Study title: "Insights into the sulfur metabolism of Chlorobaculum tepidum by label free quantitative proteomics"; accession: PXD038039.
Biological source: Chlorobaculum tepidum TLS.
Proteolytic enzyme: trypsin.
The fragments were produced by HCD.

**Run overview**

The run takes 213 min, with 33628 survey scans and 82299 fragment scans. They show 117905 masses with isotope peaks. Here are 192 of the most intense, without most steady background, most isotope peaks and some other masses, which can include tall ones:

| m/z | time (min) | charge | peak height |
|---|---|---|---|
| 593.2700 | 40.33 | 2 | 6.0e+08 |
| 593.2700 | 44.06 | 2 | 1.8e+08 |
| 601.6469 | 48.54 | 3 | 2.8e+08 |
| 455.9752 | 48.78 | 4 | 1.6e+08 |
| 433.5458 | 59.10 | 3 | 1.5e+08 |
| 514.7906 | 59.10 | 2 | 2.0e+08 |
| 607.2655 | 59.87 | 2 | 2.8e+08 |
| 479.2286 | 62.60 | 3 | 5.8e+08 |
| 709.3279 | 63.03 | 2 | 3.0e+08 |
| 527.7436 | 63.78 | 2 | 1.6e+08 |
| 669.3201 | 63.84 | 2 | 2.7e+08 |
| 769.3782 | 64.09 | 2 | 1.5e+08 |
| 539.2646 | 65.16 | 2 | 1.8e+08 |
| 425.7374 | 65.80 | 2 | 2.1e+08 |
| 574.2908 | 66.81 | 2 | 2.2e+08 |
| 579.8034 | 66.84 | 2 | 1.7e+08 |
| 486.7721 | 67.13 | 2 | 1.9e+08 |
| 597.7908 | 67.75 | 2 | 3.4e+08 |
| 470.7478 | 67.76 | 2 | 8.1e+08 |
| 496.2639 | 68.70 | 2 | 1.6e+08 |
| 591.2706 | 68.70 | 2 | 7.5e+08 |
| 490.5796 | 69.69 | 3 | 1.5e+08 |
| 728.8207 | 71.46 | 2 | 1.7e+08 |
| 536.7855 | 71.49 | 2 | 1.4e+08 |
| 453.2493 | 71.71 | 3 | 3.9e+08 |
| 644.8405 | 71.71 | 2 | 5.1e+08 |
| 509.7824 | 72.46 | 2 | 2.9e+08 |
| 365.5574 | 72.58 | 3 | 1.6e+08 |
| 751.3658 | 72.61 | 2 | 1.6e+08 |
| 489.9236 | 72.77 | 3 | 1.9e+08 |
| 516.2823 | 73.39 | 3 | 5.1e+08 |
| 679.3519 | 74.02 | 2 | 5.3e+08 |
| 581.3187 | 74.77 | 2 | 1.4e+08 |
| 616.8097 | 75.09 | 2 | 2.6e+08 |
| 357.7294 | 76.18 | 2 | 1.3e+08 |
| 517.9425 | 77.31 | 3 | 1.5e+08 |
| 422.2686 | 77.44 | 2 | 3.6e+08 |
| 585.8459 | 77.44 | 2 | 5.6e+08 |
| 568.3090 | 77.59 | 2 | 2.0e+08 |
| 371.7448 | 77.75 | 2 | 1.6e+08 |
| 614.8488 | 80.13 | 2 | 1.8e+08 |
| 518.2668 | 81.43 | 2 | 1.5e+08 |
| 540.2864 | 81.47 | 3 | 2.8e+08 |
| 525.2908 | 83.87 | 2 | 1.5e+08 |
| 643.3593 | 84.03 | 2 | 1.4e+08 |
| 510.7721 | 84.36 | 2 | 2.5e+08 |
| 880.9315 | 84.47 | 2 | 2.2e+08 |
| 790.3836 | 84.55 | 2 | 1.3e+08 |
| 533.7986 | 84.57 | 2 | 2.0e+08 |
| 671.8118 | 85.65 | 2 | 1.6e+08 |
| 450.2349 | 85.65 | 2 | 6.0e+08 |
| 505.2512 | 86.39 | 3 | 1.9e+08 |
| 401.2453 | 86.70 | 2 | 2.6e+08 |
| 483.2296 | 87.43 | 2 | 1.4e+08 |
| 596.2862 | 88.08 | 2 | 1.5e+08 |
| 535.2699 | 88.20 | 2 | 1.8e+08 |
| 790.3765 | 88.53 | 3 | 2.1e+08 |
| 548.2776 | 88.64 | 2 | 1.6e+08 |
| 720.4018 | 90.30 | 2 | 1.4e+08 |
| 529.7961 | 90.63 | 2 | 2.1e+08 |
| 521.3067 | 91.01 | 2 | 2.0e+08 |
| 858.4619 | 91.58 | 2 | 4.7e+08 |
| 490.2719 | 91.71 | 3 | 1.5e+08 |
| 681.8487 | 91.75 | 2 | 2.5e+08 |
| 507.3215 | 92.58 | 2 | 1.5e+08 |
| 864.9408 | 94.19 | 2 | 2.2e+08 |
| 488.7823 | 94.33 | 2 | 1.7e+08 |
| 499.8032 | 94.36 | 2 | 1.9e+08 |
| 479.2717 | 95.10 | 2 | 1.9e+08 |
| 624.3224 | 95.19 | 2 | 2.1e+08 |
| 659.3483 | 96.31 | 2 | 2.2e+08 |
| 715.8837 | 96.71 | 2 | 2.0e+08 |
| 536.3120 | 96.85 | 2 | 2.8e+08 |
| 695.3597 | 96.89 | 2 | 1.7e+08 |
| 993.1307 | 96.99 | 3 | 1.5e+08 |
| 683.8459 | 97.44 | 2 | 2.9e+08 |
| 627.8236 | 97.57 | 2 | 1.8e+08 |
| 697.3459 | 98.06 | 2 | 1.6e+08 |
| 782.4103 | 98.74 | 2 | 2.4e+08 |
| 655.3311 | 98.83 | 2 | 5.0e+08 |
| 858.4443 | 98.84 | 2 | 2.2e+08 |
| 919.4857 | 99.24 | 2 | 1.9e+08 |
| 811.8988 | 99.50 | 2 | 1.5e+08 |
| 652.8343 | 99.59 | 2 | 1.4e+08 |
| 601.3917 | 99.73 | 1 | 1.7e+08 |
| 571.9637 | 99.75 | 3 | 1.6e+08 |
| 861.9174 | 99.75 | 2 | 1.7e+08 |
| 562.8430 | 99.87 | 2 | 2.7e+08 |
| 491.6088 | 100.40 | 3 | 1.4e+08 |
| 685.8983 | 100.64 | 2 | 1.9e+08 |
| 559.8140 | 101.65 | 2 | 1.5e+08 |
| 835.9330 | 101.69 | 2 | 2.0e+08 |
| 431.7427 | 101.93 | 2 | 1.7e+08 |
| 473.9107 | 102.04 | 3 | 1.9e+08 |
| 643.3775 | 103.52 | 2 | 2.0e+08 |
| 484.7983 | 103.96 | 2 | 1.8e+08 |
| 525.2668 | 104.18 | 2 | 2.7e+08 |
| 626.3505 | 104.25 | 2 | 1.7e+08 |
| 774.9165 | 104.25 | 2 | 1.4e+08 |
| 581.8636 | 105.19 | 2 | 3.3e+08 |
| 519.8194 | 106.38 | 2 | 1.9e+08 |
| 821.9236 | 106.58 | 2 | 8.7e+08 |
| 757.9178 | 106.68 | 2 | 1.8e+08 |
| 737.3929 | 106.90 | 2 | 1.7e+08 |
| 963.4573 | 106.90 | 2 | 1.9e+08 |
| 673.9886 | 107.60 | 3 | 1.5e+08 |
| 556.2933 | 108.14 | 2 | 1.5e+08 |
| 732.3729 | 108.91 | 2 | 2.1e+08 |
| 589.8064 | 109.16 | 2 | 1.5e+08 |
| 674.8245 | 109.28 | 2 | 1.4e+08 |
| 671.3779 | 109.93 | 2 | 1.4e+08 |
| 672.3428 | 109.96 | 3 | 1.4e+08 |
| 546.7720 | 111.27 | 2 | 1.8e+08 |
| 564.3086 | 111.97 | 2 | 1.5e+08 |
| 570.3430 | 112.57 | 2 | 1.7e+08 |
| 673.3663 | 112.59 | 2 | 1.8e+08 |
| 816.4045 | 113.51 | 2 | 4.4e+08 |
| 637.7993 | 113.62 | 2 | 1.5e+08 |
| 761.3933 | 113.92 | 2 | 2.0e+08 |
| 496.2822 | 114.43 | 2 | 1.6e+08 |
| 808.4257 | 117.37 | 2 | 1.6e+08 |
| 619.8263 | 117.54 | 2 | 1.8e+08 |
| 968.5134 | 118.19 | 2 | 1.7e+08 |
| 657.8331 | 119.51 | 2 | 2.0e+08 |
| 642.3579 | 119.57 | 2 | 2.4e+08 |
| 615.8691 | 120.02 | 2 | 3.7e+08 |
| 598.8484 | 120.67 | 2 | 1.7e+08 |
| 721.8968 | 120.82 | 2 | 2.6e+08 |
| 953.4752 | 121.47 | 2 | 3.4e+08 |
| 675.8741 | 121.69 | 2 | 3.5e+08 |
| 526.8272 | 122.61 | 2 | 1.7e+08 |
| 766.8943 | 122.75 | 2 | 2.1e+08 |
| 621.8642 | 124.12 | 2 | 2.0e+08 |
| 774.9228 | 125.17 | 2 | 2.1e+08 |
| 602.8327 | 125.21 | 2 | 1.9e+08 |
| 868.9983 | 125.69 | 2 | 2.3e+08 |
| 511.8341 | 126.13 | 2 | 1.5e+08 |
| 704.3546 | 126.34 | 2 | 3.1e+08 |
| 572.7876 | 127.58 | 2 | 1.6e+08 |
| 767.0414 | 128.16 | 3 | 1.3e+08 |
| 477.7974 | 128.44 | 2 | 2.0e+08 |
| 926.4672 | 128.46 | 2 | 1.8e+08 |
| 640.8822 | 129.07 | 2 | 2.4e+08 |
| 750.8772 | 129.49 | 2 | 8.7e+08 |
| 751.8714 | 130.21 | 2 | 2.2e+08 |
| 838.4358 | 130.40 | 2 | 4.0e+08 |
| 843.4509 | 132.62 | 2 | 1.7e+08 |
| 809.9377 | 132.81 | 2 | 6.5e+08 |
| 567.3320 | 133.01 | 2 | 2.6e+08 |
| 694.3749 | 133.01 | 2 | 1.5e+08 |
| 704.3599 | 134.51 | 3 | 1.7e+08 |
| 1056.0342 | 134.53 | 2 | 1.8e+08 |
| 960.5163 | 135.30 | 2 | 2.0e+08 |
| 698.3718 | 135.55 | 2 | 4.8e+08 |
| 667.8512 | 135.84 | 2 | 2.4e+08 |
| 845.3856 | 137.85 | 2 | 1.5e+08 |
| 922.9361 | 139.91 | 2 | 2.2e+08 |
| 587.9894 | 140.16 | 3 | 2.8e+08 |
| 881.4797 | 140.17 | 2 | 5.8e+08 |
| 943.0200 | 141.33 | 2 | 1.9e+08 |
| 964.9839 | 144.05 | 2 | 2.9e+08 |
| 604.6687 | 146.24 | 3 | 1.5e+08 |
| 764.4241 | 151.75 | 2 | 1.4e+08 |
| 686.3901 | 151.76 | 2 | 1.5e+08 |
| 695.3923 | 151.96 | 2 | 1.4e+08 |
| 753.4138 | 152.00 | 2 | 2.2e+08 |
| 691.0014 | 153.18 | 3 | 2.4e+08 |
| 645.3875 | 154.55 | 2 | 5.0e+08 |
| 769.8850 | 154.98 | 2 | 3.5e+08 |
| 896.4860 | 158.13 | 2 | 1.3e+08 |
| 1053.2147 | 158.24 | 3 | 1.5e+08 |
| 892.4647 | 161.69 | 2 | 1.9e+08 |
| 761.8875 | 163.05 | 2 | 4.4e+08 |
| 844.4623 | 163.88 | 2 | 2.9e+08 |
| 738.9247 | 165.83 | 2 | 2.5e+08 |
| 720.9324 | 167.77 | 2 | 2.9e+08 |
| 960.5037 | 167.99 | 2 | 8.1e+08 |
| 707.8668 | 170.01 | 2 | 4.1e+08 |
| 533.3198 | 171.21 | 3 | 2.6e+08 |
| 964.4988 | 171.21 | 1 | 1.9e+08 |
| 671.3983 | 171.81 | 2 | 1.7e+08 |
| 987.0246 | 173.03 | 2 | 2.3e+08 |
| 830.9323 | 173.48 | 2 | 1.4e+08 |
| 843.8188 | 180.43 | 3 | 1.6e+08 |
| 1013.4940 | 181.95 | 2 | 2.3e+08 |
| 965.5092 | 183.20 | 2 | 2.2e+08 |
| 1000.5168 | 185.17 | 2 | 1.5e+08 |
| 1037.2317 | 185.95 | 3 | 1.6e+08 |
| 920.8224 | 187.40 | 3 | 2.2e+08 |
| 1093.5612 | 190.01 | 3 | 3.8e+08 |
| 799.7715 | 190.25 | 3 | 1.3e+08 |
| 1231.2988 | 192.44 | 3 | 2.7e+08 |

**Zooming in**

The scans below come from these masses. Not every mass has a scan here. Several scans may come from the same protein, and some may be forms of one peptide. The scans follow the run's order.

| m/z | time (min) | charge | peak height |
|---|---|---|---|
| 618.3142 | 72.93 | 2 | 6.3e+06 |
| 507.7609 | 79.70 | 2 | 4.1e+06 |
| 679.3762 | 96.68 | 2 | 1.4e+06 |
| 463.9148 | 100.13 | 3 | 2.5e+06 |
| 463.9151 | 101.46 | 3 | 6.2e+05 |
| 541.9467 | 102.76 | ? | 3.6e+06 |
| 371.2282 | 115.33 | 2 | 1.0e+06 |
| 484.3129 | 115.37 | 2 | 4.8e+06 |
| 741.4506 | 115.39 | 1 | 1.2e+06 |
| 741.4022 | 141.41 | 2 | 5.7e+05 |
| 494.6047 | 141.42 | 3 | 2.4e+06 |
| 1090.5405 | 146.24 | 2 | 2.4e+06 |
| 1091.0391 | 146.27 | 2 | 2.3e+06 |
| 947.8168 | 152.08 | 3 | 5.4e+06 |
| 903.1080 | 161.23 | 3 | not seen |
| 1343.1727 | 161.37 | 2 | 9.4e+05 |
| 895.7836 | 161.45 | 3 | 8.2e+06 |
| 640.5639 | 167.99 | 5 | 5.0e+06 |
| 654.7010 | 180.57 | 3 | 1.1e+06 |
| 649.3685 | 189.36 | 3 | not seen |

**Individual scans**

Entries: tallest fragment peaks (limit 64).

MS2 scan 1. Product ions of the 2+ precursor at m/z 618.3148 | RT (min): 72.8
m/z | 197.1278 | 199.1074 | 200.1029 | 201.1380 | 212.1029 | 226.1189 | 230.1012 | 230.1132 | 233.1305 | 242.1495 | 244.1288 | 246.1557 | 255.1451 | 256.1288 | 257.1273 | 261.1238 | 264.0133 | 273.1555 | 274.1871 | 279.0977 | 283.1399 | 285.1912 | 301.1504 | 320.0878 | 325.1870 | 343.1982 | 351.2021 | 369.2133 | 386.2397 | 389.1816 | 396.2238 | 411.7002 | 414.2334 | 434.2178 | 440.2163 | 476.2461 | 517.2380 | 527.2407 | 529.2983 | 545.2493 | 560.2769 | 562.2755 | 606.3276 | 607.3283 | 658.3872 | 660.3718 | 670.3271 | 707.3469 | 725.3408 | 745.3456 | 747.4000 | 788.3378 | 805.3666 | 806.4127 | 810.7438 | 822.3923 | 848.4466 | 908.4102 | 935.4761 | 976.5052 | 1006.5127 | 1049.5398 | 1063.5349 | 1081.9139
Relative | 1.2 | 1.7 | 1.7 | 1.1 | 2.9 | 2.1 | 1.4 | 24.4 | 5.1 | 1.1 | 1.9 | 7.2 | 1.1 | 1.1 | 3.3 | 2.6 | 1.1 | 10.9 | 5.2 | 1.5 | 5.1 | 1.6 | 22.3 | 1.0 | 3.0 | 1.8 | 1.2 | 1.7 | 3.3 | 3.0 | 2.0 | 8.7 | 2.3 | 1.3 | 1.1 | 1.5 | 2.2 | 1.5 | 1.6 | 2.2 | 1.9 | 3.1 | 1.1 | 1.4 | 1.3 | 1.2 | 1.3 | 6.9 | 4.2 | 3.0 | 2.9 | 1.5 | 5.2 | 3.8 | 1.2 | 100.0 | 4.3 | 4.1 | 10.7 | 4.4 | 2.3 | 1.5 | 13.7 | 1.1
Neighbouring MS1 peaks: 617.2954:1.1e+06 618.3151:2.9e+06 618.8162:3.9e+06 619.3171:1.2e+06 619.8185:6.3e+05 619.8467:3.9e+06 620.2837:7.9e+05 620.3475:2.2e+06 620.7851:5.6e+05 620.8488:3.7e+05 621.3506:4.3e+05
Proposed peptides:
#1 TAGAIPYQQMR, near certain
Protein: Thioredoxin 1 (trx1, Q8KEA4)
Identified fragments: 822.3923 [y6], 230.1132 [b3], 301.1504 [b4], 1063.5349 [y9], 273.1555 [a4], 935.4761 [y7], 411.7002 [y6 2+], 805.3666 [y6-NH3], 233.1305 [PY-CO internal], 283.1399 [b4-H2O], 725.3408 [y5], 386.2397 [a5], 562.2755 [y4], 389.1816 [PYQ internal], 212.1029 [b3-H2O], 261.1238 [PY internal], 414.2334 [b5], 1006.5127 [y8], 545.2493 [y4-NH3], 517.2380 [PYQQ internal], 396.2238 [b5-H2O], 200.1029 [AGA internal], 434.2178 [y3], 242.1495 [GAI internal]
Likely interfering peptide: M[Oxidation]LQTSAISDVR, charge 2, m/z 618.82; its peaks: 274.1871 [y2], 476.2461 [y4], 660.3718 [y6], 747.4000 [y7], 848.4466 [y8], 976.5052 [y9]

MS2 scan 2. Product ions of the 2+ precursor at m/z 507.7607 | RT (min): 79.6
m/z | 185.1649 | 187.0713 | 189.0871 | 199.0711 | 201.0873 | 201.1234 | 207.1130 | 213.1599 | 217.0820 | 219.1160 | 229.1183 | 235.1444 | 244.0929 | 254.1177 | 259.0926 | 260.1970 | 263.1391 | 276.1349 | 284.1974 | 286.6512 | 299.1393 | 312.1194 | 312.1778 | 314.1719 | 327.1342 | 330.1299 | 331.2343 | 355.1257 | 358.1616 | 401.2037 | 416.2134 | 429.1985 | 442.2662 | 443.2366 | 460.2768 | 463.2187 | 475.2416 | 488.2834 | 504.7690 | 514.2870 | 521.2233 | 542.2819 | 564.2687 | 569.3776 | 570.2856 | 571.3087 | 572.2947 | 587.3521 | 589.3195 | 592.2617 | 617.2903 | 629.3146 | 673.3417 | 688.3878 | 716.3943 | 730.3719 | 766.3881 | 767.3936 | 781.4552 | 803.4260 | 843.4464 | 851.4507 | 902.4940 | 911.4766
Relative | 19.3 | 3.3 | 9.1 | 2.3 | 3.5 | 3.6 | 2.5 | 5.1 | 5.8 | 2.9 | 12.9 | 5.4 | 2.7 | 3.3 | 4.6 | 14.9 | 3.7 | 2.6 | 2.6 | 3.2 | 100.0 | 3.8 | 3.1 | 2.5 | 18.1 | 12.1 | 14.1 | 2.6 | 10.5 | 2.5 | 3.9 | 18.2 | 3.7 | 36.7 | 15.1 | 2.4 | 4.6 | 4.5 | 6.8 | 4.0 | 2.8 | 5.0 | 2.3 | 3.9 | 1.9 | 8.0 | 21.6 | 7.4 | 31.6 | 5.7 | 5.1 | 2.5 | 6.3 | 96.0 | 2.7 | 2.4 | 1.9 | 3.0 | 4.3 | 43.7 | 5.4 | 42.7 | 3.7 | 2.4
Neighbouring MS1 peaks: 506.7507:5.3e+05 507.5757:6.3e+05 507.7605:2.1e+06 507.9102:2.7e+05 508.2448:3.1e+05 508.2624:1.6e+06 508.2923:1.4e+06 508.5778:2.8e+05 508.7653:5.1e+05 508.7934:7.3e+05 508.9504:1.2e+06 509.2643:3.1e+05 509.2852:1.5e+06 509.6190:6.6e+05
Proposed peptides:
#1 YYVEEALK, near certain
Protein: Acetylornithine aminotransferase (argD, P59316)
Identified fragments: 299.1393 [a2], 688.3878 [y6], 851.4507 [y7], 589.3195 [y5], 572.2947 [y5-NH3], 429.1985 [VEEA internal], 327.1342 [b2], 460.2768 [y4], 260.1970 [y2], 331.2343 [y3], 229.1183 [VE internal], 330.1299 [EEA internal], 358.1616 [VEE internal], 571.3087 [y5-H2O], 235.1444 [YV-CO internal], 259.0926 [EE internal], 312.1194 [EEA-H2O internal], 442.2662 [y4-H2O], 263.1391 [YV internal], 201.1234 [VE-CO internal], 201.0873 [EA internal], 286.6512 [y5-NH3 2+], 521.2233 [YVEE internal], 314.1719 [EAL internal]
Likely interfering peptide: LVSEVALER, charge 2, m/z 508.29; its peaks: 213.1599 [b2], 488.2834 [y4], 587.3521 [y5], 716.3943 [y6], 803.4260 [y7], 902.4940 [y8]

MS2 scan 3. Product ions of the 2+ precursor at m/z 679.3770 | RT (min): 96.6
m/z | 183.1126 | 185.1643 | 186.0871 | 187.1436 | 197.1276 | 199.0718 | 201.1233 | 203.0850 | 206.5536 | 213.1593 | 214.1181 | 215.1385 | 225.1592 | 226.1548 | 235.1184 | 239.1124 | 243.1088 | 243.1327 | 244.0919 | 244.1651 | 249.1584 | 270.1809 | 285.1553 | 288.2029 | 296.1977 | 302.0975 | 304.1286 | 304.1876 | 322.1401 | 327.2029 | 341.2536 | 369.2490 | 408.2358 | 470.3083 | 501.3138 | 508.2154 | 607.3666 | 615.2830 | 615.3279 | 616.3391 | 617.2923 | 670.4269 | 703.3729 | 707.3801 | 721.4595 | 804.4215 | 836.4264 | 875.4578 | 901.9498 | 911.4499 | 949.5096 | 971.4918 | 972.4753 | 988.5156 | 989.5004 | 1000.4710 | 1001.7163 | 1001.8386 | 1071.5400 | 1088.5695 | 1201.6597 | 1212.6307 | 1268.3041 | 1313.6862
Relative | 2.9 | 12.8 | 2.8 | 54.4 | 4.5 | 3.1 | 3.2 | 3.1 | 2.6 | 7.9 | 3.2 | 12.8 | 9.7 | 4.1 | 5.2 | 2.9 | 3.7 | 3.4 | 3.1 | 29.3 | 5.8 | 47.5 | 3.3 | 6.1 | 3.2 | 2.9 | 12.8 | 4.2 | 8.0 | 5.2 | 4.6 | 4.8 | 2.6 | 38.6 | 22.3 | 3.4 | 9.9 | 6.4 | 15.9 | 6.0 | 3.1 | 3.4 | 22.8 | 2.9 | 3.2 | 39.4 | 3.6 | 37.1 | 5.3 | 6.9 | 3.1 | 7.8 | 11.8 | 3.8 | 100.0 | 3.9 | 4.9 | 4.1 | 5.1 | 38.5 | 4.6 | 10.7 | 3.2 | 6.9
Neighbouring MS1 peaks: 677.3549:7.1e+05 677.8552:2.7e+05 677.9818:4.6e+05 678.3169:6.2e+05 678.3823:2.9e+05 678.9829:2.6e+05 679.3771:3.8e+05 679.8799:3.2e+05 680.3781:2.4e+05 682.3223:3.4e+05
Proposed peptides:
#1 GVLVNATSN[Deamidated]NVIR, near certain
Protein: Acetylornithine aminotransferase (argD, P59316)
Identified fragments: 989.5004 [y9], 270.1809 [b3], 804.4215 [y7], 1088.5695 [y10], 875.4578 [y8], 703.3729 [y6], 501.3138 [y4], 185.1643 [VL-CO internal], 972.4753 [y9-NH3], 213.1593 [VL internal], 288.2029 [y2], 616.3391 [y5], 327.2029 [LVN internal], 1071.5400 [y10-NH3], 369.2490 [b4], 341.2536 [a4], 1201.6597 [y11], 285.1553 [VNA internal], 214.1181 [VN internal], 186.0871 [NA internal]

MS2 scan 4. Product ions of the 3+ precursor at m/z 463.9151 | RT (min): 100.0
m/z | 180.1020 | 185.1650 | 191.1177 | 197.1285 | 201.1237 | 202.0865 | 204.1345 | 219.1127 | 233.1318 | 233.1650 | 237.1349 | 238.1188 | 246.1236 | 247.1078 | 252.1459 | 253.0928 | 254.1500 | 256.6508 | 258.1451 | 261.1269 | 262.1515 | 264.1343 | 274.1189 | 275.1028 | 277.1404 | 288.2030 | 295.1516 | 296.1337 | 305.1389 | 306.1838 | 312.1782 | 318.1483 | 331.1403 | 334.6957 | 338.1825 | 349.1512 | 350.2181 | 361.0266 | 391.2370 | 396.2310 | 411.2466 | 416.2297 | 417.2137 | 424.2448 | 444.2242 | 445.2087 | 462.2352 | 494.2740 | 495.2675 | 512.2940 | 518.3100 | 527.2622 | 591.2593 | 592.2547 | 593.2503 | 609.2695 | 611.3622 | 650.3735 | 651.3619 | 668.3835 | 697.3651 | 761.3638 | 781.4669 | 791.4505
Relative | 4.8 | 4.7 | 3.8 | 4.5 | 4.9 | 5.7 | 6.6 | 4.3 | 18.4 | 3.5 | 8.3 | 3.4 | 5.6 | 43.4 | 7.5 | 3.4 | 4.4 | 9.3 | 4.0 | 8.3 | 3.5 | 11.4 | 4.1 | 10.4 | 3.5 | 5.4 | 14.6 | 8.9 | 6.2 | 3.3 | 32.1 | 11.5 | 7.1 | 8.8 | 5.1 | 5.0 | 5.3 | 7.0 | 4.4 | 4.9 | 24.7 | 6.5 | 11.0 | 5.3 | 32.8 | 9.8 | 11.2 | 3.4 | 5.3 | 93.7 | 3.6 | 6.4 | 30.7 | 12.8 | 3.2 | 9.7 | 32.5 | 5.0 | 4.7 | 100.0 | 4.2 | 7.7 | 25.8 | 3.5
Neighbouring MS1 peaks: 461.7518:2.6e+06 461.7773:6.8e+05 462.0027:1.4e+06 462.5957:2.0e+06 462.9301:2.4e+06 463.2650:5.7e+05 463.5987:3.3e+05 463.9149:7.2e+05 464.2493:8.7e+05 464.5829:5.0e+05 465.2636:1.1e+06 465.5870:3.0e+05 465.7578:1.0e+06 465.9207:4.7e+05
Proposed peptides:
#1 QYGLM[Oxidation]IGVTVHR, near certain
Protein: Acetylornithine aminotransferase (argD, P59316)
Identified fragments: 668.3835 [y6], 512.2940 [y4], 444.2242 [b4-H2O], 611.3622 [y5], 312.1782 [y2], 591.2593 [b5-H2O], 781.4669 [y7], 411.2466 [y3], 233.1318 [LM[Oxidation]-CO internal], 295.1516 [y2-NH3], 318.1483 [GLM[Oxidation] internal], 264.1343 [a2], 462.2352 [b4], 417.2137 [M[Oxidation]IGV internal], 275.1028 [b2-NH3], 445.2087 [b4-NH3], 609.2695 [b5], 256.6508 [y4 2+], 334.6957 [y6 2+], 261.1269 [LM[Oxidation] internal], 237.1349 [VH internal], 761.3638 [b7-H2O], 331.1403 [b3-H2O], 495.2675 [y4-NH3], 338.1825 [TVH internal], 349.1512 [b3], 650.3735 [y6-H2O], 201.1237 [VT internal], 651.3619 [y6-NH3], 391.2370 [y7 2+], 274.1189 [b2-H2O], 258.1451 [GVT internal], 306.1838 [y5 2+]

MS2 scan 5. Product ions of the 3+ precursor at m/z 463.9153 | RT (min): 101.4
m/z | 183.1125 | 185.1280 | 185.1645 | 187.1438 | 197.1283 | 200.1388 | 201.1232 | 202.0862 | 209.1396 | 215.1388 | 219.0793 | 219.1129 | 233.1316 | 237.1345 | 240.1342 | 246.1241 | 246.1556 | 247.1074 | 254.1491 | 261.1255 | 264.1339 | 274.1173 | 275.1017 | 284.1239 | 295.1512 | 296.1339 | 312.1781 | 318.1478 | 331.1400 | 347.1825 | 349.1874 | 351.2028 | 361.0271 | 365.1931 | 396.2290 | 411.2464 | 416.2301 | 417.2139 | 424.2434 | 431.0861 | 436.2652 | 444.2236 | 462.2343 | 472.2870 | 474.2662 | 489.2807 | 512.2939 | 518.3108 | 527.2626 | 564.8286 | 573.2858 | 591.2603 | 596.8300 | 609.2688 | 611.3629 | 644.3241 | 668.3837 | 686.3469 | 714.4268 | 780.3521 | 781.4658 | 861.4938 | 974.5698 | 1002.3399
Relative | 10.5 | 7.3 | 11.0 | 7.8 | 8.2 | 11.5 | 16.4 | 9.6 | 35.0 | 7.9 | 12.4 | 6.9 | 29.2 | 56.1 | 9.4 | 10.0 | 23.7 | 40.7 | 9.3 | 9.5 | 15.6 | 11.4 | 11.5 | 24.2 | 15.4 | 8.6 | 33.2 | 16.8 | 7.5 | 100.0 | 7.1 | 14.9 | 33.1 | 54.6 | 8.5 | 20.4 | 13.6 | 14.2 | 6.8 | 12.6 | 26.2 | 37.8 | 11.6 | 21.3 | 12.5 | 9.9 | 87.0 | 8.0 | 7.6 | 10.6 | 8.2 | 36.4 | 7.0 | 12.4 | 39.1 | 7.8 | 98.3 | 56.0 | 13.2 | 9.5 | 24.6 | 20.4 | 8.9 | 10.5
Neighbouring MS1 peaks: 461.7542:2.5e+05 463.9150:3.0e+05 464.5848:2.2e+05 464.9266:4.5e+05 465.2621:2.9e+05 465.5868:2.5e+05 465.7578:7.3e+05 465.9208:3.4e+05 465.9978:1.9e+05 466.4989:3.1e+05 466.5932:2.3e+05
The same precursor as scan 4. Recurring here: scan 4's b4, b5, y2, y3, y4, y5, y6 and y7.
Proposed peptides:
#1 QYGLM[Oxidation]IGVTVHR, near certain
Protein: Acetylornithine aminotransferase (argD, P59316)
Identified fragments: 668.3837 [y6], 512.2939 [y4], 611.3629 [y5], 444.2236 [b4-H2O], 591.2603 [b5-H2O], 312.1781 [y2], 781.4658 [y7], 411.2464 [y3], 318.1478 [GLM[Oxidation] internal], 264.1339 [a2], 295.1512 [y2-NH3], 417.2139 [M[Oxidation]IGV internal], 609.2688 [b5], 462.2343 [b4], 275.1017 [b2-NH3], 274.1173 [b2-H2O], 331.1400 [b3-H2O]

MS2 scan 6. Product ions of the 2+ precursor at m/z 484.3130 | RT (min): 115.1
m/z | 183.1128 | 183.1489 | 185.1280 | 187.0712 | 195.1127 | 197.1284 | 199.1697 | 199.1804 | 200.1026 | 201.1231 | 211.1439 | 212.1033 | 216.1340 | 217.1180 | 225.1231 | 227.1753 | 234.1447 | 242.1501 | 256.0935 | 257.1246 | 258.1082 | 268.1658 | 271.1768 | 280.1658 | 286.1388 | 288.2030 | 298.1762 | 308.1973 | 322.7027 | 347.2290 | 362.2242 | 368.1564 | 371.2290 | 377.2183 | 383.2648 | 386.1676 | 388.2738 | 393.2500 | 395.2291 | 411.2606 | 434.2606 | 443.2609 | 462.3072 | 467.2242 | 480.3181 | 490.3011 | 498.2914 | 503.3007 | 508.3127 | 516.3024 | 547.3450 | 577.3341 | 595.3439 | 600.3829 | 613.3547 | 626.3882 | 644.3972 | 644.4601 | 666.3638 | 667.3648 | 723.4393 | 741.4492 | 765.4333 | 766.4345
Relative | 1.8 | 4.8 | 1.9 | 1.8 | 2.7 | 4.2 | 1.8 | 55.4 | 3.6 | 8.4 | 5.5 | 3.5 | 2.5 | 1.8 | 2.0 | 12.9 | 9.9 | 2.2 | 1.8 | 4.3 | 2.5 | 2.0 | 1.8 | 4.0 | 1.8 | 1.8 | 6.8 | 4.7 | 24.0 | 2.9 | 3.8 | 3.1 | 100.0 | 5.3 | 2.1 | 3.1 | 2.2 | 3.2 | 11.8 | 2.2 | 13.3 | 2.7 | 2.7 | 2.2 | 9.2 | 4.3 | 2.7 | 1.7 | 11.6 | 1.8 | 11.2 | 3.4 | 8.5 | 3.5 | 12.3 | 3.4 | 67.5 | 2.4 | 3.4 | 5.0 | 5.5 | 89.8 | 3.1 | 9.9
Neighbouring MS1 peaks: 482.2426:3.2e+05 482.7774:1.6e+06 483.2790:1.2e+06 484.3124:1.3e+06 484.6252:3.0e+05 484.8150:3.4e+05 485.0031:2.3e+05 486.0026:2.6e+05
Proposed peptides:
#1 LLPPLSISK, near certain
Protein: Acetylornithine aminotransferase (argD, P59316)
Identified fragments: 371.2290 [y7 2+], 741.4492 [y7], 644.3972 [y6], 199.1804 [a2], 322.7027 [y6 2+], 434.2606 [y4], 227.1753 [b2], 395.2291 [PPLS internal], 508.3127 [PPLSI internal], 547.3450 [y5], 234.1447 [y2], 595.3439 [PPLSIS internal], 201.1231 [LS internal], 298.1762 [PLS internal], 723.4393 [y7-H2O], 211.1439 [LP internal], 183.1489 [LP-CO internal], 308.1973 [LPP internal], 280.1658 [PLS-H2O internal], 362.2242 [y7-H2O 2+], 626.3882 [y6-H2O], 347.2290 [y3], 498.2914 [PLSIS internal], 195.1127 [PP internal], 216.1340 [y2-H2O], 411.2606 [PLSI internal], 217.1180 [y2-NH3], 183.1128 [LS-H2O internal]

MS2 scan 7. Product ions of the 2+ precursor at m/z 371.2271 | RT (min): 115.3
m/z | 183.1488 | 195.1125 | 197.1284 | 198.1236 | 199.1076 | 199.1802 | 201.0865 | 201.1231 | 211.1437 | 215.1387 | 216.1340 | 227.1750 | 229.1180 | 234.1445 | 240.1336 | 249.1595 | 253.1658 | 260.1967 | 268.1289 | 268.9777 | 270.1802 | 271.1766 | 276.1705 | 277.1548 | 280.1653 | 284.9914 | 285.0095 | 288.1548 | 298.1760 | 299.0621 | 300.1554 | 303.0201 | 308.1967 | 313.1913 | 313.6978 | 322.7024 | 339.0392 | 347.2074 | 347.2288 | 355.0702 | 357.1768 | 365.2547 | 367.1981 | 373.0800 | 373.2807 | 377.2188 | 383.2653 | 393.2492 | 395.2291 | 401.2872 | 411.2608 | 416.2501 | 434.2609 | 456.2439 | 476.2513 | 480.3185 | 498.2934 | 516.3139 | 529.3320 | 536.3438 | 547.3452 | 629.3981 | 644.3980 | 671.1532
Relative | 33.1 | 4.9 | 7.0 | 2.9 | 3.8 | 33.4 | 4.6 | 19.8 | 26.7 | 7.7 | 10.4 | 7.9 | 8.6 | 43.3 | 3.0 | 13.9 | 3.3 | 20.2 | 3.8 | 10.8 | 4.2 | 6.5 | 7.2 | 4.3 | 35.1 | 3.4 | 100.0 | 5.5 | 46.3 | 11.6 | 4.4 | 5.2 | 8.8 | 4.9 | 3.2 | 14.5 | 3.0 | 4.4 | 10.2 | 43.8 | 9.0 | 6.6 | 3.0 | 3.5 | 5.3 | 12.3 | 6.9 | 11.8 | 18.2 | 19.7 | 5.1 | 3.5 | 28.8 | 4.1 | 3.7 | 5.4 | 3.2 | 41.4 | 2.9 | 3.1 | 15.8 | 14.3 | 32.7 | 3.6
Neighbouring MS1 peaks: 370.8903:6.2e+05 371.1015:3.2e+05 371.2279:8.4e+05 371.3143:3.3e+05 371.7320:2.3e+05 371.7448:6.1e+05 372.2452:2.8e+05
Relative to scan 6, this peptide measures about 226.17 Da lighter. Recurring here: scan 6's y2, y3, y4, y5, y6 and y6 2+.
Proposed peptides:
#1 PPLSISK, near certain
Protein: Acetylornithine aminotransferase (argD, P59316)
Identified fragments: 298.1760 [PLS internal], 234.1445 [y2], 280.1653 [PLS-H2O internal], 644.3980 [y6], 434.2609 [y4], 395.2291 [b4], 547.3452 [y5], 322.7024 [y6 2+], 377.2188 [b4-H2O], 216.1340 [y2-H2O], 347.2288 [y3], 308.1967 [b3], 288.1548 [SIS internal], 411.2608 [PLSI internal], 195.1125 [b2], 416.2501 [y4-H2O], 498.2934 [PLSIS internal], 313.6978 [y6-H2O 2+], 529.3320 [y5-H2O]

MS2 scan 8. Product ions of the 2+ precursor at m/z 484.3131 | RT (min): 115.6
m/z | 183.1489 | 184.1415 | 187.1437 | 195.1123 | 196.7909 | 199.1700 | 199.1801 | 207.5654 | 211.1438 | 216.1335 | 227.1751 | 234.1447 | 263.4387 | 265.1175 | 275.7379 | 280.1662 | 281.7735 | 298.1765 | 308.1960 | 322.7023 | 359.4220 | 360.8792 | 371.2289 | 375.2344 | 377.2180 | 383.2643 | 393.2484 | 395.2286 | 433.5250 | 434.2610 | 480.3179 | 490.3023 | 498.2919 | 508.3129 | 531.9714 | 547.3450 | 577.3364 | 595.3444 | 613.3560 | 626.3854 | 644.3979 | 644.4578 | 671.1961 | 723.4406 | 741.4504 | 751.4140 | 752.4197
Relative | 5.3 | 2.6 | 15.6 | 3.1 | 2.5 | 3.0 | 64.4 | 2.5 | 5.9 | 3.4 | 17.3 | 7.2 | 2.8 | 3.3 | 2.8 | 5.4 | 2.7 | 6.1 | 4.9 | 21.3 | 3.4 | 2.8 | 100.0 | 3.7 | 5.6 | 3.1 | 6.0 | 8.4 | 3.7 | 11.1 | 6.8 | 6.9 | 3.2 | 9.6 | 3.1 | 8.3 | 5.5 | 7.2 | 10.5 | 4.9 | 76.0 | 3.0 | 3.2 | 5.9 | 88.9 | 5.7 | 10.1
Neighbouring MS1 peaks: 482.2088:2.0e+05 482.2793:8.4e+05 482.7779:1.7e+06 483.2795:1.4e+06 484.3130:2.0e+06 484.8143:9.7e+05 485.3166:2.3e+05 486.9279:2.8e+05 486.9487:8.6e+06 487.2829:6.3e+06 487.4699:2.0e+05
Same precursor as scan 6. Recurring here: scan 6's b2, y2, y4, y5, y6, y6 2+, y7 and y7 2+.
Proposed peptides:
#1 LLPPLSISK, near certain
Protein: Acetylornithine aminotransferase (argD, P59316)
Identified fragments: 371.2289 [y7 2+], 741.4504 [y7], 644.3979 [y6], 199.1801 [a2], 322.7023 [y6 2+], 227.1751 [b2], 434.2610 [y4], 508.3129 [PPLSI internal], 395.2286 [PPLS internal], 547.3450 [y5], 234.1447 [y2], 595.3444 [PPLSIS internal], 298.1765 [PLS internal], 723.4406 [y7-H2O], 211.1438 [LP internal], 280.1662 [PLS-H2O internal], 183.1489 [LP-CO internal], 308.1960 [LPP internal], 626.3854 [y6-H2O], 216.1335 [y2-H2O], 498.2919 [PLSIS internal], 195.1123 [PP internal]

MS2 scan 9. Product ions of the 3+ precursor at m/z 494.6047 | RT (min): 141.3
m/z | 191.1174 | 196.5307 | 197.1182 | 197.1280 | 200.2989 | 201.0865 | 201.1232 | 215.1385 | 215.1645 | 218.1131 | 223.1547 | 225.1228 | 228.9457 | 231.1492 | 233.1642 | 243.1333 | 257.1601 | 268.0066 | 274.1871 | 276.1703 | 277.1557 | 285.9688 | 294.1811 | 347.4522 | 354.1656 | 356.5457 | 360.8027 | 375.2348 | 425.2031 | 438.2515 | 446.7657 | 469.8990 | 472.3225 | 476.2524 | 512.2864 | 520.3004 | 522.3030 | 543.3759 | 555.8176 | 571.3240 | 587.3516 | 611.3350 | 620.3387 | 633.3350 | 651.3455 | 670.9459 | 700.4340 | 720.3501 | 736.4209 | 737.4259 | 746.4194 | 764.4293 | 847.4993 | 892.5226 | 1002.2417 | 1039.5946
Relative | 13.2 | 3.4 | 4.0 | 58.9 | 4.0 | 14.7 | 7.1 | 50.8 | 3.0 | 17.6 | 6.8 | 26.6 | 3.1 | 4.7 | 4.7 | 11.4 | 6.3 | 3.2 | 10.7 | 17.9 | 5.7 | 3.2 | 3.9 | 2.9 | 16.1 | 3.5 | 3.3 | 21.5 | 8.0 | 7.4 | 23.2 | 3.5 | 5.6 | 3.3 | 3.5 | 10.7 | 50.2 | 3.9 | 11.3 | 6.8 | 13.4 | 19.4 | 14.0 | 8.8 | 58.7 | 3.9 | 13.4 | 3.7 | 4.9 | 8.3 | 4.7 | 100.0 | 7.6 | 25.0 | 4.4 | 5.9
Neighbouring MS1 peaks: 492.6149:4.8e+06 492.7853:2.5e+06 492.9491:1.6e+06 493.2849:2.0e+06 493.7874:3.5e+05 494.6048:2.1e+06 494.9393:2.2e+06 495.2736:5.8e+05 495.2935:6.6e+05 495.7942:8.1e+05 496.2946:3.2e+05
Proposed peptides:
#1 ELEAFKLEFTVR, near certain
Protein: Phenylalanine--tRNA ligase alpha subunit (pheS, Q8KAM6)
Identified fragments: 764.4293 [y6], 651.3455 [y5], 215.1385 [a2], 522.3030 [y4], 225.1228 [b2-H2O], 892.5226 [y7], 446.7657 [y7 2+], 375.2348 [y3], 611.3350 [y10-H2O 2+], 276.1703 [FK internal], 354.1656 [b3-H2O], 201.0865 [EA internal], 620.3387 [y10 2+], 243.1333 [b2], 555.8176 [y9 2+], 520.3004 [y8 2+], 274.1871 [y2], 633.3350 [y5-H2O], 425.2031 [b4-H2O], 438.2515 [y7-NH3 2+], 201.1232 [TV internal], 257.1601 [y2-NH3], 1039.5946 [y8], 746.4194 [y6-H2O], 476.2524 [EAFK internal]
Likely interfering peptide: AAFLDAIIR, charge 2, m/z 495.29; its peaks: 472.3225 [y4], 587.3516 [y5], 700.4340 [y6], 847.4993 [y7]

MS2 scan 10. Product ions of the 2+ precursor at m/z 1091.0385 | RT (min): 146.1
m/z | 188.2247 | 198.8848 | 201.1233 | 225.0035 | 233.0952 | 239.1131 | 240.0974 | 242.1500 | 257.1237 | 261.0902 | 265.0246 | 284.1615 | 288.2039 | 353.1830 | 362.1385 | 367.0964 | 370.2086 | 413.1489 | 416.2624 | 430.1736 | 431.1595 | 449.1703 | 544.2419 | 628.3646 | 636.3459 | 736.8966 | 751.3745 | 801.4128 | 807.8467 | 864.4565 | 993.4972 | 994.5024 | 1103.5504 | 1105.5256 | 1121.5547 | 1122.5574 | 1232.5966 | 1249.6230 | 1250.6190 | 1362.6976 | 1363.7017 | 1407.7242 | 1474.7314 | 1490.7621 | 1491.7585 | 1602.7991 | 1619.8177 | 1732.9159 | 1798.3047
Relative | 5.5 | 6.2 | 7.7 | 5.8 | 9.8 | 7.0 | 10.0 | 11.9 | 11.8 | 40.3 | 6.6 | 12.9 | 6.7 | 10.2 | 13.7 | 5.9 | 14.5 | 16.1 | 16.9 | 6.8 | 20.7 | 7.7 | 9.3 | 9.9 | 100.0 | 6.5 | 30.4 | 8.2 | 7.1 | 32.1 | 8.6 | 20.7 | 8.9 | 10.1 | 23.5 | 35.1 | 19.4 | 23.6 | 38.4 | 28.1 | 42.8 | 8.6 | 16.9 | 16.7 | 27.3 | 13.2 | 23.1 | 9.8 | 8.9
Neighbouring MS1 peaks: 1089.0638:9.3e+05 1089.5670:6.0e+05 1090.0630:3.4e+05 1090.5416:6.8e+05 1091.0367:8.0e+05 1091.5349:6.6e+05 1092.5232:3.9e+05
Proposed peptides:
#1 METSIQQLQQEIDGYQIR selected as M+1, very likely
Protein: Phenylalanine--tRNA ligase alpha subunit (pheS, Q8KAM6)
Identified fragments: 636.3459 [y5], 1363.7017 [y11 isotope], 261.0902 [b2], 1250.6190 [y10 isotope], 1122.5574 [y9 isotope], 864.4565 [y7], 751.3745 [y6], 1362.6976 [y11], 1491.7585 [y12 isotope], 1249.6230 [y10], 1121.5547 [y9], 994.5024 [y8 isotope], 431.1595 [b4-H2O], 1232.5966 [y10-NH3], 416.2624 [y3], 1490.7621 [y12], 370.2086 [IQQ internal], 362.1385 [b3], 242.1500 [IQ internal], 257.1237 [QQ internal], 233.0952 [a2], 544.2419 [b5-H2O], 1103.5504 [y9-H2O], 993.4972 [y8], 449.1703 [b4], 201.1233 [SI internal], 288.2039 [y2]

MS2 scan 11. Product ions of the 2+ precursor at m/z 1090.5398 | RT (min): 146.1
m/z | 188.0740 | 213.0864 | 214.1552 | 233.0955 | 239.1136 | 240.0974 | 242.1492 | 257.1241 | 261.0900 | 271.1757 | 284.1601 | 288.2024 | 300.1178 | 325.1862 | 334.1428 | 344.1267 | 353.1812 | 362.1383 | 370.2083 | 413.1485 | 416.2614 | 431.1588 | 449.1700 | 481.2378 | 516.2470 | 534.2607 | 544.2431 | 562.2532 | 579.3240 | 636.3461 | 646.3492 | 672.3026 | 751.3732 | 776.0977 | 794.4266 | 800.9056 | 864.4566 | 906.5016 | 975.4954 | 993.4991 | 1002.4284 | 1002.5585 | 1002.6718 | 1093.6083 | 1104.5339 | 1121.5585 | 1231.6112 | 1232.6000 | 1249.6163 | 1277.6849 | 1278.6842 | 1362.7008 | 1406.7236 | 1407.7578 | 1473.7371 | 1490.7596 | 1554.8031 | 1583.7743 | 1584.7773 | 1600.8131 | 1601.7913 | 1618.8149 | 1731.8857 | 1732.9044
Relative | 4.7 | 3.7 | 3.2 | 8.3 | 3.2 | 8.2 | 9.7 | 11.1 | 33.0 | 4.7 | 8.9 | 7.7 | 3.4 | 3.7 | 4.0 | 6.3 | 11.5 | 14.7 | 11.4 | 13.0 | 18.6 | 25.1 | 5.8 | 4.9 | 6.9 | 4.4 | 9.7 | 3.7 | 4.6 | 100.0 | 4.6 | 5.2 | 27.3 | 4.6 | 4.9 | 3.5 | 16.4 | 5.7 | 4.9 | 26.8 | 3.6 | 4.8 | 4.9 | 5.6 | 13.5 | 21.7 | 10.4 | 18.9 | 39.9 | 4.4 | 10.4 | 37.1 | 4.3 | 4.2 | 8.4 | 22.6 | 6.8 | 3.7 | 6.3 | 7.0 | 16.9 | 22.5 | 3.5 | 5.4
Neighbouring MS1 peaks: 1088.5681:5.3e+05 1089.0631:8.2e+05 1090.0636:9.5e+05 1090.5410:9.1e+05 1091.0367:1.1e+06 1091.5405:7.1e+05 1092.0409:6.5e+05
Proposed peptides:
#1 METSIQQLQQEIDGYQIR, near certain
Protein: Phenylalanine--tRNA ligase alpha subunit (pheS, Q8KAM6)
Identified fragments: 636.3461 [y5], 1249.6163 [y10], 1362.7008 [y11], 261.0900 [b2], 751.3732 [y6], 993.4991 [y8], 431.1588 [b4-H2O], 1490.7596 [y12], 1618.8149 [y13], 1121.5585 [y9], 1232.6000 [y10-NH3], 416.2614 [y3], 1601.7913 [y13-NH3], 864.4566 [y7], 362.1383 [b3], 1104.5339 [y9-NH3], 370.2083 [IQQ internal], 257.1241 [QQ internal], 1231.6112 [y10-H2O], 242.1492 [IQ internal], 544.2431 [b5-H2O], 1473.7371 [y12-NH3], 233.0955 [a2], 288.2024 [y2], 1600.8131 [y13-H2O], 344.1267 [b3-H2O], 449.1700 [b4], 672.3026 [b6-H2O], 975.4954 [y8-H2O], 271.1757 [y2-NH3], 579.3240 [y4], 534.2607 [a5], 334.1428 [a3], 562.2532 [b5], 800.9056 [y13-H2O 2+], 214.1552 [IQ-CO internal]
Likely interfering peptide: ALVNNNFEGQSVIFTGALER, charge 2, m/z 1090.06; its peaks: 646.3492 [y6], 906.5016 [y8], 1277.6849 [y12], 1406.7236 [y13]

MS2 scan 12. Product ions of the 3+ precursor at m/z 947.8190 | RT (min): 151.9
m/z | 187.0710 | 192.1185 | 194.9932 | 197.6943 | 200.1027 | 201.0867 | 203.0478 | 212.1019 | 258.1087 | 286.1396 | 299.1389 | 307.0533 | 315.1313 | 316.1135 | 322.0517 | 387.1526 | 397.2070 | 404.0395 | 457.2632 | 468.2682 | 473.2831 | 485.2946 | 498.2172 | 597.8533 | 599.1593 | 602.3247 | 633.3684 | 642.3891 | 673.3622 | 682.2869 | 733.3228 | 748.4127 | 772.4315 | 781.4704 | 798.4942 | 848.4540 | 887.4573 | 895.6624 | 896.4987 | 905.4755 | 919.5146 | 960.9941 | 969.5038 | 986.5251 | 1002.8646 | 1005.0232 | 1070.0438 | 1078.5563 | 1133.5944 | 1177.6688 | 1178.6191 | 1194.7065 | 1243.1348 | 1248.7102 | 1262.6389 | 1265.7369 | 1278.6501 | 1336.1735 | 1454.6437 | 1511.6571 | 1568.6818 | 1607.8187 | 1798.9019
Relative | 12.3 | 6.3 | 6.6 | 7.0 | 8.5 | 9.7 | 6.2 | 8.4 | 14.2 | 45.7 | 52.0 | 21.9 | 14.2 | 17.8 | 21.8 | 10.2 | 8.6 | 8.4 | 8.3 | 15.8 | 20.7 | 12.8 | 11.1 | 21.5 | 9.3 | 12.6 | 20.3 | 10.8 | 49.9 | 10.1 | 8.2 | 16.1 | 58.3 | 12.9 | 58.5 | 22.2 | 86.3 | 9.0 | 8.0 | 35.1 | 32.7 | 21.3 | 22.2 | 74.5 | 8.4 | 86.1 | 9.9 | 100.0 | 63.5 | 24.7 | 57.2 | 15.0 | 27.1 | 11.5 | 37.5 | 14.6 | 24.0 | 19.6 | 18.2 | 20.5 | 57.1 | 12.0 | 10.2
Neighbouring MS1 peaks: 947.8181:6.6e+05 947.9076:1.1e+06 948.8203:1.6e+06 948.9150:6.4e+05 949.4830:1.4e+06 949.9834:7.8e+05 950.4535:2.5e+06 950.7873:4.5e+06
Proposed peptides:
#1 VADAESLFAQNAETEAPALDLSLPGRR, near certain
Protein: Phenylalanine--tRNA ligase alpha subunit (pheS, Q8KAM6)
Identified fragments: 1078.5563 [y20 2+], 1005.0232 [y19 2+], 798.4942 [y7], 1178.6191 [y22 2+], 286.1396 [b3], 905.4755 [y17 2+], 1243.1348 [y23 2+], 1177.6688 [y11-NH3], 1278.6501 [y24 2+], 848.4540 [y16 2+], 969.5038 [y18 2+], 597.8533 [y11 2+], 960.9941 [y18-NH3 2+], 633.3684 [y12 2+], 1336.1735 [y25 2+], 316.1135 [DAE internal], 748.4127 [y14 2+], 468.2682 [y4-NH3], 1194.7065 [y11], 1265.7369 [y12], 315.1313 [NAE internal], 258.1087 [ADA internal], 781.4704 [y7-NH3], 485.2946 [y4], 187.0710 [AD internal], 1248.7102 [y12-NH3], 387.1526 [ADAE internal], 1070.0438 [y20-NH3 2+], 201.0867 [AE internal], 397.2070 [PALD internal], 200.1027 [AQ internal], 457.2632 [y8 2+], 896.4987 [y8-NH3]

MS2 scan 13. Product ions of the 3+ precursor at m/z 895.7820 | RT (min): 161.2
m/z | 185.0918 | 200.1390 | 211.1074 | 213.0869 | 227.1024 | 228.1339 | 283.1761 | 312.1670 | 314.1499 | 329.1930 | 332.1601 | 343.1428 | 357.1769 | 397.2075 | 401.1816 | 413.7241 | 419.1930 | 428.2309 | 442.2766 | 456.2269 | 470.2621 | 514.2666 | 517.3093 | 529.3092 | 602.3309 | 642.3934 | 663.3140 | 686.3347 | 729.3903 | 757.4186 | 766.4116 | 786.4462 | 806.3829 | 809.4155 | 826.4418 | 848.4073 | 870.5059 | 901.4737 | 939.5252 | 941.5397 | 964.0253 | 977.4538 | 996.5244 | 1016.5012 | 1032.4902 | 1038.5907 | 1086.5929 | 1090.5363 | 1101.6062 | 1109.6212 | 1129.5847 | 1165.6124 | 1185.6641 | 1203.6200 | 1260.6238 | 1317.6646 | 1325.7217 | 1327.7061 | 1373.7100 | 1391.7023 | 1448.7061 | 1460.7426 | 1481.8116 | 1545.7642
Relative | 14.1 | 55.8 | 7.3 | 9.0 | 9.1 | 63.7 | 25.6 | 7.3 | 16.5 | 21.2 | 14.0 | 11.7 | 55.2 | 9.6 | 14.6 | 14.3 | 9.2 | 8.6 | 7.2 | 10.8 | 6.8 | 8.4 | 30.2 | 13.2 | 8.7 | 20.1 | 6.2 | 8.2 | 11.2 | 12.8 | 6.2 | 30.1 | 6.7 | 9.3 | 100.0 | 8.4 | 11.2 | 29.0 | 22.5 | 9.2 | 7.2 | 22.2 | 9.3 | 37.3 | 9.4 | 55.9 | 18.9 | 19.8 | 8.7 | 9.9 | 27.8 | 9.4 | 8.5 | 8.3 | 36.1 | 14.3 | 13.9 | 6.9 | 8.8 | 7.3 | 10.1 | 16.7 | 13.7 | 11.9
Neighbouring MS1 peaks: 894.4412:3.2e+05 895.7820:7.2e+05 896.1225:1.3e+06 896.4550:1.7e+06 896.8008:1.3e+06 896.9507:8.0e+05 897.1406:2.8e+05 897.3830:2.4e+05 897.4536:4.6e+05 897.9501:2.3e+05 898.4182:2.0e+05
Against scan 12, this peptide measures about 156.11 Da lighter. Shifted by that mass: that scan's y4 to 329.1930 (y3 here), y7 to 642.3934 (y6 here), y11 to 1038.5907 (y10 here), y12 to 1109.6212 (y11 here).
Proposed peptides:
#1 VADAESLFAQNAETEAPALDLSLPGR, very likely
Protein: Phenylalanine--tRNA ligase alpha subunit (pheS, Q8KAM6)
Identified fragments: 1038.5907 [y10], 357.1769 [b4], 329.1930 [y3], 642.3934 [y6], 529.3092 [y5], 757.4186 [y7], 870.5059 [y8], 1109.6212 [y11], 397.2075 [PALD internal], 1032.4902 [b10], 941.5397 [y9], 686.3347 [b7], 312.1670 [y3-NH3], 442.2766 [y4]
Likely interfering peptide: NIELPEPGKYGVGM[Oxidation]VFLPPDLTQR, charge 3, m/z 896.13; its peaks: 228.1339 [b2], 470.2621 [b4], 517.3093 [y4], 729.3903 [y6], 826.4418 [y7], 939.5252 [y8], 1086.5929 [y9], 1185.6641 [y10]

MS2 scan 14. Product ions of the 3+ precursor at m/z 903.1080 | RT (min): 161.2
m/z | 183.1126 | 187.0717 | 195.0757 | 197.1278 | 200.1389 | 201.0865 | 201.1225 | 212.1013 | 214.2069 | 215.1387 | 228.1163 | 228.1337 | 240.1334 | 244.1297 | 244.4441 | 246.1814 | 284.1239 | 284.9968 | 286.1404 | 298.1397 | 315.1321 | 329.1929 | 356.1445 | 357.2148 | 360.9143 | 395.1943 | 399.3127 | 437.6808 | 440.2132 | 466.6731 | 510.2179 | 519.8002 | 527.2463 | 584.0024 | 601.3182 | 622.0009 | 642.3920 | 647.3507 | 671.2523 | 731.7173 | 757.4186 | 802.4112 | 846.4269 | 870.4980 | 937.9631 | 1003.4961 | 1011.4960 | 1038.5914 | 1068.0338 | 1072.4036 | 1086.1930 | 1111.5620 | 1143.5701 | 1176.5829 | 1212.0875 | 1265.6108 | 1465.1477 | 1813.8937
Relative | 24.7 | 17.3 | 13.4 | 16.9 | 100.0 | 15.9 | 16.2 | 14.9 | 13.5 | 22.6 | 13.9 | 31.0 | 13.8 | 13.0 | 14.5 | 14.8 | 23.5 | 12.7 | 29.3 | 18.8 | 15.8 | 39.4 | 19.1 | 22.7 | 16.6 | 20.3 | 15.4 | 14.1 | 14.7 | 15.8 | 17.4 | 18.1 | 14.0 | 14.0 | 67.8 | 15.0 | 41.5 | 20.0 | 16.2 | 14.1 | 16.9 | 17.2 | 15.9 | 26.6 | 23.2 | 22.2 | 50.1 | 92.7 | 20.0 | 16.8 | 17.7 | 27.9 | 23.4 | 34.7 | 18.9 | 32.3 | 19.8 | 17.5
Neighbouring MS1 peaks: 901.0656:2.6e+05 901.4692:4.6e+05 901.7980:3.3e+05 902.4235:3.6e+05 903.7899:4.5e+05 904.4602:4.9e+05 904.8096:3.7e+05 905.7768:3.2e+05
Proposed peptides:
#1 VADAESLFAQNAETEAPALDLSLPGR plus a sodium ion in place of a proton (+21.982 Da), site not determined, toss-up
Protein: Phenylalanine--tRNA ligase alpha subunit (pheS, Q8KAM6), if the peptide is right
Identified fragments: 1038.5914 [y10], 1011.4960 [y19 2+], 642.3920 [y6], 329.1929 [y3], 286.1404 [b3], 1111.5620 [y21 2+], 870.4980 [y8], 937.9631 [y18 2+], 1068.0338 [y20 2+], 298.1397 [EAP internal], 519.8002 [y10 2+], 757.4186 [y7], 240.1334 [APA internal]

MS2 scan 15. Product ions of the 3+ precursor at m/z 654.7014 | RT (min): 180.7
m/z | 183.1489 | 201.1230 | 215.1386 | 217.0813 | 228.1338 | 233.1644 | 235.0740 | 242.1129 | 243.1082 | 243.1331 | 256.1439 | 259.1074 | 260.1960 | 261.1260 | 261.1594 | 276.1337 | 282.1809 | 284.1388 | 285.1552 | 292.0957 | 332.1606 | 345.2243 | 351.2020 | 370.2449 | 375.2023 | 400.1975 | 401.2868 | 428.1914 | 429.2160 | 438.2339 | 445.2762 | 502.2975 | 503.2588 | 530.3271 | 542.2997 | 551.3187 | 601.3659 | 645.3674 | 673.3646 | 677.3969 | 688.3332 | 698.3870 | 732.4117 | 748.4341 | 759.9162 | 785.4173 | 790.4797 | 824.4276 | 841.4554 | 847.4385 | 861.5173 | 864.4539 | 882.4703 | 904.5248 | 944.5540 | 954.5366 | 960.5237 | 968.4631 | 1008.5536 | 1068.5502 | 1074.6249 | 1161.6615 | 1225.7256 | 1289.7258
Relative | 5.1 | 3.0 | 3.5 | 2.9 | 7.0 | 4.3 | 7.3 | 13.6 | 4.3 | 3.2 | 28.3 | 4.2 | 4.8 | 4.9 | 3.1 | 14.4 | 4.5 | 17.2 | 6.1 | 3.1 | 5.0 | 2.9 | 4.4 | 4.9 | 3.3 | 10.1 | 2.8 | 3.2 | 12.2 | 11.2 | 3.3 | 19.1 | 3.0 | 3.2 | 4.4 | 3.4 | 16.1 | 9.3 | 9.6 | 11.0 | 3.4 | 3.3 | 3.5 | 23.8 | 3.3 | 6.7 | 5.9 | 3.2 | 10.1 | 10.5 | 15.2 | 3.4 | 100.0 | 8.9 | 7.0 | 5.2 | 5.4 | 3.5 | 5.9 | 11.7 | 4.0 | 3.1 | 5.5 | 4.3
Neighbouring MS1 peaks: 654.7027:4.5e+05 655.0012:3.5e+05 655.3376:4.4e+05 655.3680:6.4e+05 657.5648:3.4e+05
Proposed peptides:
#1 FQVQGIPALM[Oxidation]LFVGGQLK, near certain
Protein: Thioredoxin 1 (trx1, Q8KEA4)
Identified fragments: 748.4341 [y7], 502.2975 [y5], 601.3659 [y6], 861.5173 [y8], 276.1337 [b2], 429.2160 [PALM[Oxidation] internal], 841.4554 [b8], 673.3646 [b6], 645.3674 [y12 2+], 944.5540 [y9-CH4SO], 285.1552 [VQG internal], 1008.5536 [y9], 1225.7256 [y12-CH4SO], 954.5366 [b9], 332.1606 [ALM[Oxidation] internal], 370.2449 [y3-H2O], 260.1960 [y2], 282.1809 [IPA internal], 542.2997 [PALM[Oxidation]L internal], 243.1082 [GGQ internal], 1289.7258 [y12], 259.1074 [b2-NH3], 375.2023 [b3], 445.2762 [y4], 824.4276 [b8-NH3], 503.2588 [b4]

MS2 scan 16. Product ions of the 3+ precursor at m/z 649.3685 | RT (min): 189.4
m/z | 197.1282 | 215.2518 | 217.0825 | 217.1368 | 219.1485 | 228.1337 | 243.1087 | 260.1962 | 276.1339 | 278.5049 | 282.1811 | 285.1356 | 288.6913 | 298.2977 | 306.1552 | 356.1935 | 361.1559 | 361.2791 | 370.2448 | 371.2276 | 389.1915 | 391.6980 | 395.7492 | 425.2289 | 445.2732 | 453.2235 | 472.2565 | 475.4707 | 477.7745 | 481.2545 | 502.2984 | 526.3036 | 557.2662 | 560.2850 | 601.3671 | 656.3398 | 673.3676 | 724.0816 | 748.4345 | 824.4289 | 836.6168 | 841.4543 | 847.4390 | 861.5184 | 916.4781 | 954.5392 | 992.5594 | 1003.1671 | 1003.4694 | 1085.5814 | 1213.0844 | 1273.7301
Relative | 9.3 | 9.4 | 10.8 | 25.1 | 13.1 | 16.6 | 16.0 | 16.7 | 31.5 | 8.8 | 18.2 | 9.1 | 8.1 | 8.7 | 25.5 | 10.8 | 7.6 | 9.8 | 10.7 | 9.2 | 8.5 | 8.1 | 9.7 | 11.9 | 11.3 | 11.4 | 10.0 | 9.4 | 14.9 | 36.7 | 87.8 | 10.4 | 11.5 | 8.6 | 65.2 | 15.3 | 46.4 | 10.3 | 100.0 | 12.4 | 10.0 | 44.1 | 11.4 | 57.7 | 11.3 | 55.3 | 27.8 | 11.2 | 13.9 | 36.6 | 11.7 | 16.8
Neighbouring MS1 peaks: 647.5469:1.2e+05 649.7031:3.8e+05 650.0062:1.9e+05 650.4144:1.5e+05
Compared with scan 15, the neutral mass is about 16.00 Da lighter. Shared peaks include scan 15's b8, b9, y2, y4, y5, y6, y7 and y8. Shifted by that mass: scan 15's y9 to 992.5594, y12 to 1273.7301.
Proposed peptides:
#1 FQVQGIPALMLFVGGQLK, near certain
Protein: Thioredoxin 1 (trx1, Q8KEA4)
Identified fragments: 748.4345 [y7], 502.2984 [y5], 601.3671 [y6], 861.5184 [y8], 954.5392 [b9], 673.3676 [b6], 841.4543 [b8], 1085.5814 [b10], 276.1339 [b2], 992.5594 [y9], 282.1811 [IPA internal], 1273.7301 [y12], 260.1962 [y2], 228.1337 [QV internal], 243.1087 [GGQ internal], 656.3398 [b6-NH3], 824.4289 [b8-NH3], 445.2732 [y4], 356.1935 [QVQ internal], 370.2448 [y3-H2O], 526.3036 [PALML internal], 371.2276 [y3-NH3], 560.2850 [b5]

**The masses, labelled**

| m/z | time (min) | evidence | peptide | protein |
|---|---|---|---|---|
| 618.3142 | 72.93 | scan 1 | TAGAIPYQQMR | trx1 |
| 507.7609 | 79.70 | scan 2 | YYVEEALK | argD |
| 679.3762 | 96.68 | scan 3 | GVLVNATSN[Deamidated]NVIR | argD |
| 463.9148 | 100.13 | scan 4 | QYGLM[Oxidation]IGVTVHR | argD |
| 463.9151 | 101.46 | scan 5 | QYGLM[Oxidation]IGVTVHR | argD |
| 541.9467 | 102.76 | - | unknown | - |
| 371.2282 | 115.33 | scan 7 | PPLSISK | argD |
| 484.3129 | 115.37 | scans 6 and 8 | LLPPLSISK | argD |
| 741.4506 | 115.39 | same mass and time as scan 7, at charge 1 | PPLSISK | argD |
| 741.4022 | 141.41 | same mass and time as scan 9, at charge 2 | ELEAFKLEFTVR | pheS |
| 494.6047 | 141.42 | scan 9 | ELEAFKLEFTVR | pheS |
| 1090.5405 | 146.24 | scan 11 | METSIQQLQQEIDGYQIR | pheS |
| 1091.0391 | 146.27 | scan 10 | METSIQQLQQEIDGYQIR selected as M+1 | pheS |
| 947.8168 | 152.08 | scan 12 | VADAESLFAQNAETEAPALDLSLPGRR | pheS |
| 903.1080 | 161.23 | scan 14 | VADAESLFAQNAETEAPALDLSLPGR with a sodium ion in place of a proton (+21.982 Da); the site is not settled (only a guess) | pheS, if the peptide is right |
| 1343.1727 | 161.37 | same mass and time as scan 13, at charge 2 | VADAESLFAQNAETEAPALDLSLPGR | pheS |
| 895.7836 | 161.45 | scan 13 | VADAESLFAQNAETEAPALDLSLPGR | pheS |
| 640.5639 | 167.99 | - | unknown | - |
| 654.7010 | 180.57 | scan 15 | FQVQGIPALM[Oxidation]LFVGGQLK | trx1 |
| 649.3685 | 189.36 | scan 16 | FQVQGIPALMLFVGGQLK | trx1 |

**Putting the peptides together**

- Scans 1, 15 and 16: 2 peptides of Thioredoxin 1 (trx1, Q8KEA4). These scans cover residues 63-80 and 83-93 of its 101 residues.
- Scans 2, 3, 4, 5, 6, 7 and 8: 5 peptides of Acetylornithine aminotransferase (argD, P59316). These scans cover residues 335-346, 350-357 and 359-380 of its 400 residues.
- Scans 9, 10, 11, 12 and 13: 4 peptides of Phenylalanine--tRNA ligase alpha subunit (pheS, Q8KAM6). These scans cover residues 1-18, 22-33 and 70-96 of its 341 residues. Scan 14 may belong here too.